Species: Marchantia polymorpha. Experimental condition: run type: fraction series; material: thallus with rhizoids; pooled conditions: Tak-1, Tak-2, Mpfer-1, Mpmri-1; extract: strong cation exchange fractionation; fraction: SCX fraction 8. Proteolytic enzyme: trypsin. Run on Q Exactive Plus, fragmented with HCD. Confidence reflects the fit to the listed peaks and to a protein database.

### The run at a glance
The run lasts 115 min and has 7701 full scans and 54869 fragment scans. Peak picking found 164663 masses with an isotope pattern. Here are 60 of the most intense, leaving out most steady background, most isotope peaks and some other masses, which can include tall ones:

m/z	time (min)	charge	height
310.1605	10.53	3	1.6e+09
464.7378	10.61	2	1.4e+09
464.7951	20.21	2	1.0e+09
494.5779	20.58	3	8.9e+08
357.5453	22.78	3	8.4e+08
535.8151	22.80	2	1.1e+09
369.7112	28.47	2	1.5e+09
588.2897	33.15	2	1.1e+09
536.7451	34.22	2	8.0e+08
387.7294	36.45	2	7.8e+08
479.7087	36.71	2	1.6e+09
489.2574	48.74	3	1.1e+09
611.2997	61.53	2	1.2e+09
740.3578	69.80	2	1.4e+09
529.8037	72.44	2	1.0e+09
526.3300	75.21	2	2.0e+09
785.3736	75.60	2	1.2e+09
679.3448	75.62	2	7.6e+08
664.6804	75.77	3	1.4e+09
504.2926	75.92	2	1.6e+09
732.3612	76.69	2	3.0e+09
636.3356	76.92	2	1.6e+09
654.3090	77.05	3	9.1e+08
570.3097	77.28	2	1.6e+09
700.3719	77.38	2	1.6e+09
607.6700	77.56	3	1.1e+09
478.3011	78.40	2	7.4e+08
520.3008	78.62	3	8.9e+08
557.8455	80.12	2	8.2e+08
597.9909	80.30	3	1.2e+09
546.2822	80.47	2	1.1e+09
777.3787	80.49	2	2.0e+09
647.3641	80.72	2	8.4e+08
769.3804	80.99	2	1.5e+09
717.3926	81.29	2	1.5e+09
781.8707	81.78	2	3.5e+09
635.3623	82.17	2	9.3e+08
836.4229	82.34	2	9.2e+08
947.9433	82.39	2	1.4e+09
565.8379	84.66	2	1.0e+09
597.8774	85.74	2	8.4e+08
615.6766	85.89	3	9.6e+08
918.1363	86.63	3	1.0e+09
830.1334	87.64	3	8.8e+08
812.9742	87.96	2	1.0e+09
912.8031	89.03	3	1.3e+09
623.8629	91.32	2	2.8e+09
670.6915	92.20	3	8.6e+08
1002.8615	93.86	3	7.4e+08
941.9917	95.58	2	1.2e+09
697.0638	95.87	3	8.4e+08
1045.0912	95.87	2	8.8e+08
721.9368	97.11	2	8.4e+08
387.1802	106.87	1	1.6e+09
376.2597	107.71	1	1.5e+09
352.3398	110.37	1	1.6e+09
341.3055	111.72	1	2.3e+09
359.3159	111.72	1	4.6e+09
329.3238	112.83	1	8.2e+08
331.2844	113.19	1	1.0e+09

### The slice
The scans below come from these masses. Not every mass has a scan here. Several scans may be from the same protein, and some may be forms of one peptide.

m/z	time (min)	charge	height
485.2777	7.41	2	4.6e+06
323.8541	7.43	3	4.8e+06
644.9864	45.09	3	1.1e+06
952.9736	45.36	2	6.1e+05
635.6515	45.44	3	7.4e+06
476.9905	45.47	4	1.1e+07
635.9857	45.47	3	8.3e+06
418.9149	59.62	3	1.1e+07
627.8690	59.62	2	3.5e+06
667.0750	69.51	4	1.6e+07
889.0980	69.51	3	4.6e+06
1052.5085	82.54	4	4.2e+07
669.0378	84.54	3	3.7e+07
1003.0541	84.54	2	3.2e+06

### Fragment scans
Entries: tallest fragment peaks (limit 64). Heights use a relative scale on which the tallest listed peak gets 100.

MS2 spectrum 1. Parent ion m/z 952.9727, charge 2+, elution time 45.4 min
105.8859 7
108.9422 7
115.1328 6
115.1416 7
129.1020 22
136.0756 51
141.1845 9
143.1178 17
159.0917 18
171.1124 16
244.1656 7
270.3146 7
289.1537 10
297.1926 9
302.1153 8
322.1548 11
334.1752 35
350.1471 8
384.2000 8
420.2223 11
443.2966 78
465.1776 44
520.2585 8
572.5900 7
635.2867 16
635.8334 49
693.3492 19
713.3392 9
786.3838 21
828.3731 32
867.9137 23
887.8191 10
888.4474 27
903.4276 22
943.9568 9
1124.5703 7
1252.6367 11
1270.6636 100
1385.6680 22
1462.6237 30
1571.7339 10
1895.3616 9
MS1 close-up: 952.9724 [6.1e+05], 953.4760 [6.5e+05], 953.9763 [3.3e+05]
Peak identities: 129.1020 (y1-H2O); 136.0756 (imm(Y)); 143.1178 (a2); 159.0917 (imm(W)); 171.1124 (b2); 297.1926 (int(PAK)); 302.1153 (int(WD)); 322.1548 (int(YW-CO)); 334.1752 (b3); 350.1471 (int(YW)); 443.2966 (y4); 465.1776 (int(YWD)); 520.2585 (b4); 635.2867 (b5); 635.8334 (y11++); 693.3492 (y12++); 786.3838 (y13++); 867.9137 (y14++); 943.9568 (p-H2O++); 1252.6367 (y11-H2O); 1270.6636 (y11); 1385.6680 (y12); 1462.6237 (b12)
Proposed sequence: AVYWDPETQKEDPAKK (0.90)
Protein: Ferredoxin--NADP reductase, chloroplastic (Mp_6g00090, A0AAF6BLY1)

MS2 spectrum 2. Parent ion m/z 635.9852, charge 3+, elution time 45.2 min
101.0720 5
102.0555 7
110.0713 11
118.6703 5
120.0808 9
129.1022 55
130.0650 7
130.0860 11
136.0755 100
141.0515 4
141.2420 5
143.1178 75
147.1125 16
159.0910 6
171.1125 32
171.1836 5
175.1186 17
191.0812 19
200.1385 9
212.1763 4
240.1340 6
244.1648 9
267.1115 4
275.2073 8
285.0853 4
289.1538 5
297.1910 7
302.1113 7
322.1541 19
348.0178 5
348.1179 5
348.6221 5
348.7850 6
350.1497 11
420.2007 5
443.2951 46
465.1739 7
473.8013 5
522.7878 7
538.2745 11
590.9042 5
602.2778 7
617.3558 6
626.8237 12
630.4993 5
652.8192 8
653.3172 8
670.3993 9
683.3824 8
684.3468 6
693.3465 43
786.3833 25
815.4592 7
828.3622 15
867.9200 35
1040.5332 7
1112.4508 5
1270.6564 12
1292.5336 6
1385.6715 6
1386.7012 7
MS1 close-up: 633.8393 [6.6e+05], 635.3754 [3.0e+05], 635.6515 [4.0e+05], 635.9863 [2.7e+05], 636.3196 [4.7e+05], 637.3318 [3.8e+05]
Peak identities: 101.0720 (imm(Q)); 102.0555 (imm(E)); 129.1022 (y1-H2O); 130.0860 (y1-NH3); 136.0755 (imm(Y)); 143.1178 (a2); 147.1125 (y1); 159.0910 (imm(W)); 171.1125 (b2); 200.1385 (int(AK)); 275.2073 (y2); 297.1910 (int(PAK)); 302.1113 (int(WD)); 322.1541 (int(YW-CO)); 350.1497 (int(YW)); 443.2951 (y4); 465.1739 (int(YWD)); 522.7878 (y9++); 626.8237 (y11-H2O++); 684.3468 (y12-H2O++); 693.3465 (y12++); 786.3833 (y13++); 815.4592 (y7); 867.9200 (y14++); 1270.6564 (y11); 1385.6715 (y12)
Proposed sequence: AVYWDPETQKEDPAKK isolated at M+1 (0.99)
Protein: Ferredoxin--NADP reductase, chloroplastic (Mp_6g00090, A0AAF6BLY1)

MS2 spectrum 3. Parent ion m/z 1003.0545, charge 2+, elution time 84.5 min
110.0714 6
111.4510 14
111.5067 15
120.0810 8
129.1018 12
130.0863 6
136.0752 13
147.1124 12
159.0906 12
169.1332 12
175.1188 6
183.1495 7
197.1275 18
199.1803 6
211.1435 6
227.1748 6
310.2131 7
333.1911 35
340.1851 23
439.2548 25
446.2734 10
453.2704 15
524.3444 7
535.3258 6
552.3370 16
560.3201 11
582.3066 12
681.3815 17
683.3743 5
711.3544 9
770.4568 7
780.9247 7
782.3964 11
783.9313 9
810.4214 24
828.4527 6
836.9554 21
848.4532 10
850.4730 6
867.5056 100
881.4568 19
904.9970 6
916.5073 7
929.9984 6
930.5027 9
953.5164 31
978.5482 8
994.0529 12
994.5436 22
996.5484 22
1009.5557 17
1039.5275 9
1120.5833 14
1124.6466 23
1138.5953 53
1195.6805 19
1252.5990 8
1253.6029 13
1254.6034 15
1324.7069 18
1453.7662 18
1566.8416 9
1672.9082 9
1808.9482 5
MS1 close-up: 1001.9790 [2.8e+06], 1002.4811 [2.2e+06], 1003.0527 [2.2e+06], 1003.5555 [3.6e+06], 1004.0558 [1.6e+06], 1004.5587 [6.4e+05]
Peak identities: 129.1018 (y1-H2O); 130.0863 (y1-NH3); 147.1124 (y1); 159.0906 (imm(W)); 169.1332 (a2); 183.1495 (int(PL-CO)); 197.1275 (b2); 211.1435 (int(PL)); 310.2131 (b3); 333.1911 (y2); 340.1851 (int(PLE)); 439.2548 (b4); 446.2734 (y3); 453.2704 (int(PLEL)); 524.3444 (a5); 535.3258 (int(PPLNL)); 552.3370 (b5); 560.3201 (y4); 681.3815 (b6); 711.3544 (int(PLELEE)); 770.4568 (y6); 783.9313 (y13++); 810.4214 (b7); 828.4527 (b15-NH3++); 836.9554 (b15++); 848.4532 (y14++); 850.4730 (y7-NH3); 867.5056 (y7); 881.4568 (b8); 904.9970 (y15++); 929.9984 (b16++); 930.5027 (b16++ 13C); 953.5164 (y16++); 978.5482 (y8-H2O); 994.0529 (p-H2O++); 994.5436 (p-NH3++); 996.5484 (y8); 1009.5557 (b9); 1120.5833 (b10-H2O); 1124.6466 (y9); 1138.5953 (b10); 1195.6805 (y10); 1324.7069 (y11); 1453.7662 (y12); 1566.8416 (y13); 1672.9082 (b15); 1808.9482 (y15)
Proposed sequence: VPLELEEAKEPPLNLWK (0.99)
Protein: Ferredoxin--NADP reductase, chloroplastic (Mp_6g00090, A0AAF6BLY1)

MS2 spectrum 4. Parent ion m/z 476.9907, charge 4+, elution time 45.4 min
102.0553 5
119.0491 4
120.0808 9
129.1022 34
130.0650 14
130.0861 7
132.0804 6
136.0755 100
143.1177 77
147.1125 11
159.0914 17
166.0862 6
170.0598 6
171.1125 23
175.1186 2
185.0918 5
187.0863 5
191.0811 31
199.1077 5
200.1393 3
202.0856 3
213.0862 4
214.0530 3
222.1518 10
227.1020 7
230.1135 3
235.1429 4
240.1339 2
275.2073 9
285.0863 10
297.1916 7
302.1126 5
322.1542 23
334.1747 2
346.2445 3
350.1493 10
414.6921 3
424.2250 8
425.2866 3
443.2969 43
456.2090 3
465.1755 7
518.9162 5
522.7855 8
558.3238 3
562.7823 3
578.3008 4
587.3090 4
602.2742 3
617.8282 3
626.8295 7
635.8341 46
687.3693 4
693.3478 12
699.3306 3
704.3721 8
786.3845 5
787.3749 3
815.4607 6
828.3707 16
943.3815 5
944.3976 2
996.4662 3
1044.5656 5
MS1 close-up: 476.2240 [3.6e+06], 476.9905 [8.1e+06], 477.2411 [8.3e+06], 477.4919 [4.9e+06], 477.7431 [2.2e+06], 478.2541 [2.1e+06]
The same neutral mass as scan 1, at another charge and at about the same time. Recurring here: scan 1's b2, b3, y4, y11++, y12++ and y13++.
Peak identities: 102.0553 (imm(E)); 129.1022 (y1-H2O); 130.0861 (y1-NH3); 136.0755 (imm(Y)); 143.1177 (a2); 147.1125 (y1); 159.0914 (imm(W)); 171.1125 (b2); 185.0918 (int(DP-CO)); 199.1077 (int(PE-CO)); 200.1393 (int(AK)); 213.0862 (int(DP)); 222.1518 (y4++); 227.1020 (int(PE)); 230.1135 (int(TQ)); 275.2073 (y2); 297.1916 (int(PAK)); 302.1126 (int(WD)); 322.1542 (int(YW-CO)); 334.1747 (b3); 346.2445 (y3); 350.1493 (int(YW)); 424.2250 (y11+++); 425.2866 (y4-H2O); 443.2969 (y4); 456.2090 (int(PETQ)); 465.1755 (int(YWD)); 522.7855 (y9++); 558.3238 (y5); 578.3008 (y10-H2O++); 587.3090 (y10++); 626.8295 (y11-H2O++); 635.8341 (y11++); 687.3693 (y6); 693.3478 (y12++); 786.3845 (y13++); 815.4607 (y7); 1044.5656 (y9)
Proposed sequence: AVYWDPETQKEDPAKK (0.99)
Protein: Ferredoxin--NADP reductase, chloroplastic (Mp_6g00090, A0AAF6BLY1)

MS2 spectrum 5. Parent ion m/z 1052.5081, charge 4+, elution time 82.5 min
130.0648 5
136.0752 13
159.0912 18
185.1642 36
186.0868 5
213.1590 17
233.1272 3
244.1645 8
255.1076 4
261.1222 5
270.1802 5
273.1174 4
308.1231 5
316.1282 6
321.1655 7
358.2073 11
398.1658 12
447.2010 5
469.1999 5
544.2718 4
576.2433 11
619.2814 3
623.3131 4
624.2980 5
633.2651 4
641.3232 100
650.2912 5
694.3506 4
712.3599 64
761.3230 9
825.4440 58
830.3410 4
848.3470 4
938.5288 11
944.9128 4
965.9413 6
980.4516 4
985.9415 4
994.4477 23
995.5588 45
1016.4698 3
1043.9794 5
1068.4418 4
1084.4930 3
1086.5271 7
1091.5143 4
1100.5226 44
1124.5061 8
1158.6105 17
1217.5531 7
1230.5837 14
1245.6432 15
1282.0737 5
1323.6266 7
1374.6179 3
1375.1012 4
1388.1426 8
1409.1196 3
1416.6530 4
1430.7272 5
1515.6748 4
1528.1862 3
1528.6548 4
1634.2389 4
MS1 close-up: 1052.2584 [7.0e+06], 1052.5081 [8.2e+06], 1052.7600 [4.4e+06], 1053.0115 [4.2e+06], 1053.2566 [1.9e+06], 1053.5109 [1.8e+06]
Peak identities: 136.0752 (imm(Y)); 159.0912 (imm(W)); 185.1642 (a2); 186.0868 (int(NA)); 213.1590 (b2); 233.1272 (int(PY-CO)); 244.1645 (y2); 255.1076 (int(GQS-H2O)); 261.1222 (int(PY)); 270.1802 (b3); 273.1174 (int(GQS)); 308.1231 (int(SYG)); 316.1282 (int(WE)); 321.1655 (y6++); 358.2073 (y3); 398.1658 (int(PGEN)); 447.2010 (int(PYW)); 544.2718 (y5); 576.2433 (int(PYWE)); 619.2814 (b12++); 623.3131 (y6-H2O); 624.2980 (y6-NH3); 633.2651 (int(PYWEG)); 641.3232 (y6); 694.3506 (y7-H2O); 712.3599 (y7); 761.3230 (int(PYWEGQ)); 825.4440 (y8); 938.5288 (y9); 995.5588 (y10); 1016.4698 (b28+++); 1091.5143 (b21-H2O++); 1158.6105 (y11); 1230.5837 (b23++); 1245.6432 (y12); 1323.6266 (b24++); 1388.1426 (b25++); 1416.6530 (b26++); 1430.7272 (y14); 1515.6748 (b28-NH3++); 1634.2389 (b30++)
Proposed sequence: IVGPNATGETC[Carbamidomethyl]HIVIDHDGNVPYWEGQSYGIIAPGENPK isolated at M+2 (0.90)
Protein: Ferredoxin--NADP reductase, chloroplastic (Mp_6g00090, A0AAF6BLY1)

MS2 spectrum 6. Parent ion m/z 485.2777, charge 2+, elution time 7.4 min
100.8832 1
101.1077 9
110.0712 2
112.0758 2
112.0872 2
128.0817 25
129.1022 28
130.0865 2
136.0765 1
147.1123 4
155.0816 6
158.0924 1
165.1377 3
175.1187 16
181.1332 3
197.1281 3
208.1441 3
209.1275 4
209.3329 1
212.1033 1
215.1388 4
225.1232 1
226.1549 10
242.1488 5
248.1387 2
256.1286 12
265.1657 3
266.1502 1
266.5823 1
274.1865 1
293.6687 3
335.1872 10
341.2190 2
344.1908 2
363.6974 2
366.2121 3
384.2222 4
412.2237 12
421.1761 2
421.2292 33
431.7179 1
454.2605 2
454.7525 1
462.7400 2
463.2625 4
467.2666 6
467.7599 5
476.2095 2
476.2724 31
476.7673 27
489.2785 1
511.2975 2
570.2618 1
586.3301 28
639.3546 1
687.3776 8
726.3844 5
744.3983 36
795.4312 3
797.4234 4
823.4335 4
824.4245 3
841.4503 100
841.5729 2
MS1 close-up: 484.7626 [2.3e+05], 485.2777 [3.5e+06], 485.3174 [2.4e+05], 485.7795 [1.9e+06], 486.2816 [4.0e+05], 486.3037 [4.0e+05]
Peak identities: 101.1077 (a1); 112.0872 (imm(R-NH3)); 155.0816 (int(PG)); 158.0924 (y1-NH3); 175.1187 (y1); 208.1441 (b2-H2O); 209.1275 (b2-NH3); 212.1033 (int(PN)); 226.1549 (b2); 256.1286 (int(PGT)); 265.1657 (b3-H2O); 266.1502 (b3-NH3); 274.1865 (y2); 293.6687 (y5++); 335.1872 (y6-H2O++); 344.1908 (y6++); 363.6974 (y7-H2O++); 366.2121 (b4-H2O); 384.2222 (b4); 412.2237 (y8-H2O++); 421.2292 (y8++); 463.2625 (b5-H2O); 476.2724 (p-H2O++); 476.7673 (p-NH3++); 489.2785 (y4); 586.3301 (y5); 687.3776 (y6); 726.3844 (y7-H2O); 744.3983 (y7); 795.4312 (b8); 823.4335 (y8-H2O); 824.4245 (y8-NH3); 841.4503 (y8)
Proposed sequence: KPGTPNTVR (0.99)
Protein: Ferredoxin--NADP reductase, chloroplastic (Mp_6g00090, A0AAF6BLY1)

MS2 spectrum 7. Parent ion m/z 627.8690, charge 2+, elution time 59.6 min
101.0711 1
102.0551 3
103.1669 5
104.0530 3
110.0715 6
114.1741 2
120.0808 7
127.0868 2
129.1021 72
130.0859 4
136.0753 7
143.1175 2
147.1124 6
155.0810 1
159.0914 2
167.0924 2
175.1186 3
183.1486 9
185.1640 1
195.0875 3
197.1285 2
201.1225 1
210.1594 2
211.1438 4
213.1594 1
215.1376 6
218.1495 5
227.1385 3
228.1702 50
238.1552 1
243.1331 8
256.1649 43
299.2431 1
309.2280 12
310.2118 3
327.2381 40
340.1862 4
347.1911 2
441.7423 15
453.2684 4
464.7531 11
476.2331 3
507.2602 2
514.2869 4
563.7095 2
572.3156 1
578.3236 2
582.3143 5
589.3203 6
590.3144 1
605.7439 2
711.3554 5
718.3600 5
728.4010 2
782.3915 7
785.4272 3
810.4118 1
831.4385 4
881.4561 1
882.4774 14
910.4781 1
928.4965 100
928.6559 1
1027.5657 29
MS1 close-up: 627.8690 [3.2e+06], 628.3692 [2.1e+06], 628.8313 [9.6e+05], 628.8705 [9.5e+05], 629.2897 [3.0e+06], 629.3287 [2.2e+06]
Peak identities: 102.0551 (imm(E)); 129.1021 (y1-H2O); 130.0859 (y1-NH3); 147.1124 (y1); 197.1285 (int(VP)); 201.1225 (y2-NH3); 210.1594 (b2-H2O); 211.1438 (b2-NH3); 215.1376 (int(LE-CO)); 218.1495 (y2); 228.1702 (b2); 243.1331 (int(LE)); 299.2431 (a3); 309.2280 (b3-H2O); 310.2118 (b3-NH3); 327.2381 (b3); 340.1862 (int(PLE)); 347.1911 (y3); 453.2684 (int(PLEL)); 464.7531 (y8++); 476.2331 (y4); 514.2869 (y9++); 582.3143 (int(PLELE)); 589.3203 (y5); 711.3554 (int(PLELEE)); 718.3600 (y6); 831.4385 (y7); 910.4781 (y8-H2O); 928.4965 (y8); 1027.5657 (y9)
Proposed sequence: VKVPLELEEAK (0.99)
Protein: Ferredoxin--NADP reductase, chloroplastic (Mp_6g00090, A0AAF6BLY1)

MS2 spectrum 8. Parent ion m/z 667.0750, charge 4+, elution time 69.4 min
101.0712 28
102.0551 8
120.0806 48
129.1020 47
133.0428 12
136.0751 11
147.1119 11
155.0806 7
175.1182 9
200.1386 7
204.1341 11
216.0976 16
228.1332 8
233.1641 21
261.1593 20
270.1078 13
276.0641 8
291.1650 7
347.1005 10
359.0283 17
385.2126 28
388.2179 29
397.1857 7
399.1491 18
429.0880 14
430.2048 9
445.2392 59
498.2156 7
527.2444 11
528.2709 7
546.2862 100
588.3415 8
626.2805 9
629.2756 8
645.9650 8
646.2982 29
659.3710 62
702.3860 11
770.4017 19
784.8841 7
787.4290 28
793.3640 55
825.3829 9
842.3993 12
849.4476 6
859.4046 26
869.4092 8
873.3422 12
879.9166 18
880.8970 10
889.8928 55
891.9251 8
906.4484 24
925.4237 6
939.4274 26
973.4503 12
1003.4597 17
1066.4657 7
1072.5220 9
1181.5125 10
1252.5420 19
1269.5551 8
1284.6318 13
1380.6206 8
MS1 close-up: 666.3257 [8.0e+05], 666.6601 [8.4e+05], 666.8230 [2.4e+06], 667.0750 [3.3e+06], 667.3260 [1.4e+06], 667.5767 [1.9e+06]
Peak identities: 101.0712 (imm(Q)); 102.0551 (imm(E)); 120.0806 (imm(F)); 129.1020 (y1-H2O); 133.0428 (imm(C(cam))); 147.1119 (y1); 155.0806 (int(PG)); 200.1386 (int(AK)); 204.1341 (y2); 228.1332 (int(VQ)); 233.1641 (int(FL-CO)); 261.1593 (int(FL)); 270.1078 (int(PGD)); 276.0641 (int(C[Carbamidomethyl]D)); 291.1650 (y3); 347.1005 (int(C[Carbamidomethyl]DA)); 385.2126 (y8-H2O++); 388.2179 (y4); 397.1857 (b7++); 399.1491 (int(PGDE)); 445.2392 (y5); 498.2156 (int(PGDEV)); 528.2709 (y6-H2O); 546.2862 (y6); 626.2805 (int(PGDEVQ)); 629.2756 (b6-NH3); 646.2982 (b6); 659.3710 (y7); 770.4017 (y8-NH3); 787.4290 (y8); 793.3640 (b7); 879.9166 (y17++); 889.8928 (b16++); 906.4484 (b8); 939.4274 (b17++); 1003.4597 (b18++); 1181.5125 (b10); 1252.5420 (b11); 1284.6318 (y13)
Proposed sequence: KGVC[Carbamidomethyl]SNFLC[Carbamidomethyl]DAKPGDEVQITGPSGK isolated at M+1 (0.99)
Protein: Ferredoxin--NADP reductase, chloroplastic (Mp_6g00090, A0AAF6BLY1)

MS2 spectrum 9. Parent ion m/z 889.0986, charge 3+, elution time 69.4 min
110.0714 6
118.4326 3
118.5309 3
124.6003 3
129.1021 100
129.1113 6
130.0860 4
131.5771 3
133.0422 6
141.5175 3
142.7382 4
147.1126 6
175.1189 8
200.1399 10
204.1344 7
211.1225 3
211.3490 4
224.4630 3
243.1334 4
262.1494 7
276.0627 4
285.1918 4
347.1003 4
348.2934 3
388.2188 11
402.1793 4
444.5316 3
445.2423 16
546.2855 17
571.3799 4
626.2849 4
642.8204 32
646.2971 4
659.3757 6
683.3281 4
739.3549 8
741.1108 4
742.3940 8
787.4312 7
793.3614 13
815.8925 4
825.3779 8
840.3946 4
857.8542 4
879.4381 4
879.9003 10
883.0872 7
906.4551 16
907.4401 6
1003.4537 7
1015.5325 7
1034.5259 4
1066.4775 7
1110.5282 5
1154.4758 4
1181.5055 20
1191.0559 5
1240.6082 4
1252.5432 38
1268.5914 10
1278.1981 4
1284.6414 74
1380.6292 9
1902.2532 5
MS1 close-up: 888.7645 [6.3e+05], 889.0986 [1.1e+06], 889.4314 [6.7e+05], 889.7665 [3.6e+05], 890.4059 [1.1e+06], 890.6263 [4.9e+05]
Peak identities: 129.1021 (y1-H2O); 130.0860 (y1-NH3); 133.0422 (imm(C(cam))); 147.1126 (y1); 200.1399 (int(AK)); 204.1344 (y2); 276.0627 (int(C[Carbamidomethyl]D)); 285.1918 (b3); 347.1003 (int(C[Carbamidomethyl]DA)); 388.2188 (y4); 445.2423 (y5); 546.2855 (y6); 642.8204 (y13++); 646.2971 (b6); 659.3757 (y7); 739.3549 (b13++); 742.3940 (y15++); 787.4312 (y8); 793.3614 (b7); 825.3779 (b15++); 883.0872 (p-NH3+++); 906.4551 (b8); 1003.4537 (b18++); 1015.5325 (y10); 1066.4775 (b9); 1110.5282 (b20++); 1181.5055 (b10); 1252.5432 (b11); 1268.5914 (y24++); 1284.6414 (y13); 1380.6292 (b12)
Proposed sequence: KGVC[Carbamidomethyl]SNFLC[Carbamidomethyl]DAKPGDEVQITGPSGK isolated at M+1 (0.99)
Protein: Ferredoxin--NADP reductase, chloroplastic (Mp_6g00090, A0AAF6BLY1)

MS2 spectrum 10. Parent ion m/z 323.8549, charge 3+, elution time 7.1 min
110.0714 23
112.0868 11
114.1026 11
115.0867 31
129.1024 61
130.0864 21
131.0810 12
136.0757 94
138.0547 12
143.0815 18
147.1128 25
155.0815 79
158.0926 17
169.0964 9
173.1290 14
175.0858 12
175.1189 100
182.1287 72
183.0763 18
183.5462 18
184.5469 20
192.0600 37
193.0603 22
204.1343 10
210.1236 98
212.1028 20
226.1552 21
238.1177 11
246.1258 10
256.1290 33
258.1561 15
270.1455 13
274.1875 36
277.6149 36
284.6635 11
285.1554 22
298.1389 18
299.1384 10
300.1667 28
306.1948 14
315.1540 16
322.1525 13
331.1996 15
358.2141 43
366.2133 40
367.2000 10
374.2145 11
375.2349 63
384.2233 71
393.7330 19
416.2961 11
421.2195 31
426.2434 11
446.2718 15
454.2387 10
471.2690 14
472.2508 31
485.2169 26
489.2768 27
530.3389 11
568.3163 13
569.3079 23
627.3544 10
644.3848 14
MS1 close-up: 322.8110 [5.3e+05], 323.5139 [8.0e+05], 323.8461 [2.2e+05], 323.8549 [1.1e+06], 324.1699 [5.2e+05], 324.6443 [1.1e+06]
Same neutral mass as scan 6, in a different charge state and at about the same time. The peaks in common include scan 6's b2, b4, y1, y2 and y4.
Peak identities: 112.0868 (imm(R-NH3)); 158.0926 (y1-NH3); 175.1189 (y1); 226.1552 (b2); 238.1177 (int(PGT-H2O)); 256.1290 (int(PGT)); 274.1875 (y2); 284.6635 (y5-H2O++); 285.1554 (y5-NH3++); 366.2133 (b4-H2O); 367.2000 (b4-NH3); 375.2349 (y3); 384.2233 (b4); 471.2690 (y4-H2O); 472.2508 (y4-NH3); 489.2768 (y4); 568.3163 (y5-H2O); 569.3079 (y5-NH3)
Proposed sequence: KPGTPNTVR (0.99)
Protein: Ferredoxin--NADP reductase, chloroplastic (Mp_6g00090, A0AAF6BLY1)

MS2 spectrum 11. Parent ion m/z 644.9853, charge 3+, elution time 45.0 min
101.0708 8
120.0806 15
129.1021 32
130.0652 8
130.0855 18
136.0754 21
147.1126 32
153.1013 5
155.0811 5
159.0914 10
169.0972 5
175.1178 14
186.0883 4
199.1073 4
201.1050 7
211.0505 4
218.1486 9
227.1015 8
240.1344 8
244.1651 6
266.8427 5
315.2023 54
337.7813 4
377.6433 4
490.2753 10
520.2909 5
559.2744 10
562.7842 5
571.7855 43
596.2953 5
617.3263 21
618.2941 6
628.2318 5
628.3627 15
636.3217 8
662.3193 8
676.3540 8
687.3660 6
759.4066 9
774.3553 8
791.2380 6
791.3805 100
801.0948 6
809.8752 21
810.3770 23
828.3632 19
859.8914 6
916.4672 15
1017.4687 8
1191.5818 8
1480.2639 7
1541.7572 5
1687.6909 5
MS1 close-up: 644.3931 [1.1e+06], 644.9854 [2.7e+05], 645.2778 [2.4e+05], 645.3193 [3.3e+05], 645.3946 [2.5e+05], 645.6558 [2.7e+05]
Peak identities: 101.0708 (imm(Q)); 129.1021 (y1-H2O); 130.0855 (y1-NH3); 136.0754 (imm(Y)); 147.1126 (y1); 159.0914 (imm(W)); 169.0972 (int(PA)); 199.1073 (int(PE-CO)); 218.1486 (y2); 227.1015 (int(PE)); 315.2023 (y3); 490.2753 (b4); 559.2744 (y5); 562.7842 (y10-H2O++); 571.7855 (y10++); 676.3540 (b5); 687.3660 (y6); 774.3553 (b6-NH3); 791.3805 (b6); 809.8752 (b13++); 810.3770 (b13++ 13C); 916.4672 (y8); 1017.4687 (b8)
Proposed sequence: RAVYWDPETQKEDPAK (0.99)
Protein: Ferredoxin--NADP reductase, chloroplastic (Mp_6g00090, A0AAF6BLY1)

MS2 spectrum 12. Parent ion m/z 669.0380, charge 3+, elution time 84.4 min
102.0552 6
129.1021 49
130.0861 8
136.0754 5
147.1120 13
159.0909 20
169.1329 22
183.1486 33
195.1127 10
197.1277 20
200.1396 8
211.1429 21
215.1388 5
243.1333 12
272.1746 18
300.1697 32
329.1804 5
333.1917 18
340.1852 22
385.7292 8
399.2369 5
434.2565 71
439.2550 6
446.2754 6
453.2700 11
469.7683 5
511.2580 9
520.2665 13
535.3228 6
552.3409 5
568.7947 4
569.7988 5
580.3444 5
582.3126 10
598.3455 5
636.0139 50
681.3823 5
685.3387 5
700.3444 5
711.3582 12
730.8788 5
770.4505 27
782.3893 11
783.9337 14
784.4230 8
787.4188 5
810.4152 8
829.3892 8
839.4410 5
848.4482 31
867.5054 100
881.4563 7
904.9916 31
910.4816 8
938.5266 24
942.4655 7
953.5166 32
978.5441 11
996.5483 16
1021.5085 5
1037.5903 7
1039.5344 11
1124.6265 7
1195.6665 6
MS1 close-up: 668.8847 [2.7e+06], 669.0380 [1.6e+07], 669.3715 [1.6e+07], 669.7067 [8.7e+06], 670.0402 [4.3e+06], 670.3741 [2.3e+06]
The same neutral mass as scan 3, in a different charge state and at about the same time. The peaks in common include that scan's y7, y8, y9, y10, y13++, y14++, y15++ and y16++.
Peak identities: 102.0552 (imm(E)); 129.1021 (y1-H2O); 130.0861 (y1-NH3); 147.1120 (y1); 159.0909 (imm(W)); 169.1329 (a2); 183.1486 (int(PL-CO)); 195.1127 (int(PP)); 197.1277 (b2); 200.1396 (int(AK)); 211.1429 (int(PL)); 215.1388 (int(LE-CO)); 243.1333 (int(LE)); 272.1746 (int(LW-CO)); 300.1697 (int(LW)); 329.1804 (int(EAK)); 333.1917 (y2); 340.1852 (int(PLE)); 385.7292 (y6++); 434.2565 (y7++); 439.2550 (b4); 446.2754 (y3); 453.2700 (int(PLEL)); 535.3228 (int(PPLNL)); 552.3409 (b5); 569.7988 (b10++); 582.3126 (int(PLELE)); 598.3455 (y10++); 636.0139 (y16+++); 681.3823 (b6); 711.3582 (int(PLELEE)); 770.4505 (y6); 783.9337 (y13++); 810.4152 (b7); 839.4410 (y14-H2O++); 848.4482 (y14++); 867.5054 (y7); 881.4563 (b8); 904.9916 (y15++); 953.5166 (y16++); 978.5441 (y8-H2O); 996.5483 (y8); 1124.6265 (y9); 1195.6665 (y10)
Proposed sequence: VPLELEEAKEPPLNLWK (0.99)
Protein: Ferredoxin--NADP reductase, chloroplastic (Mp_6g00090, A0AAF6BLY1)

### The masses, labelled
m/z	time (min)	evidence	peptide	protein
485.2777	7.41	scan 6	KPGTPNTVR	Ferredoxin--NADP reductase, chloroplastic (A0AAF6BLY1)
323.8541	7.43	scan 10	KPGTPNTVR	Ferredoxin--NADP reductase, chloroplastic (A0AAF6BLY1)
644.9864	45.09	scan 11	RAVYWDPETQKEDPAK	Ferredoxin--NADP reductase, chloroplastic (A0AAF6BLY1)
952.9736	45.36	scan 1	AVYWDPETQKEDPAKK	Ferredoxin--NADP reductase, chloroplastic (A0AAF6BLY1)
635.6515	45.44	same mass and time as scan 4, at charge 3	AVYWDPETQKEDPAKK	Ferredoxin--NADP reductase, chloroplastic (A0AAF6BLY1)
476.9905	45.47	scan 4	AVYWDPETQKEDPAKK	Ferredoxin--NADP reductase, chloroplastic (A0AAF6BLY1)
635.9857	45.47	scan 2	AVYWDPETQKEDPAKK isolated at M+1	Ferredoxin--NADP reductase, chloroplastic (A0AAF6BLY1)
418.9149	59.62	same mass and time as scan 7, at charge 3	VKVPLELEEAK	Ferredoxin--NADP reductase, chloroplastic (A0AAF6BLY1)
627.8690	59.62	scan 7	VKVPLELEEAK	Ferredoxin--NADP reductase, chloroplastic (A0AAF6BLY1)
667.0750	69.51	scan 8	KGVC[Carbamidomethyl]SNFLC[Carbamidomethyl]DAKPGDEVQITGPSGK isolated at M+1	Ferredoxin--NADP reductase, chloroplastic (A0AAF6BLY1)
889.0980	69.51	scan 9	KGVC[Carbamidomethyl]SNFLC[Carbamidomethyl]DAKPGDEVQITGPSGK isolated at M+1	Ferredoxin--NADP reductase, chloroplastic (A0AAF6BLY1)
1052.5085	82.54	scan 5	IVGPNATGETC[Carbamidomethyl]HIVIDHDGNVPYWEGQSYGIIAPGENPK isolated at M+2	Ferredoxin--NADP reductase, chloroplastic (A0AAF6BLY1)
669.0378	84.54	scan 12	VPLELEEAKEPPLNLWK	Ferredoxin--NADP reductase, chloroplastic (A0AAF6BLY1)
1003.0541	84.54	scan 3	VPLELEEAKEPPLNLWK	Ferredoxin--NADP reductase, chloroplastic (A0AAF6BLY1)

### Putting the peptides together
- Scans 1, 2, 3, 4, 5, 6, 7, 8, 9, 10, 11 and 12: 7 peptides of Ferredoxin--NADP reductase, chloroplastic (Mp_6g00090, A0AAF6BLY1). These scans cover residues 82-100, 115-162 and 186-226 of its 387 residues.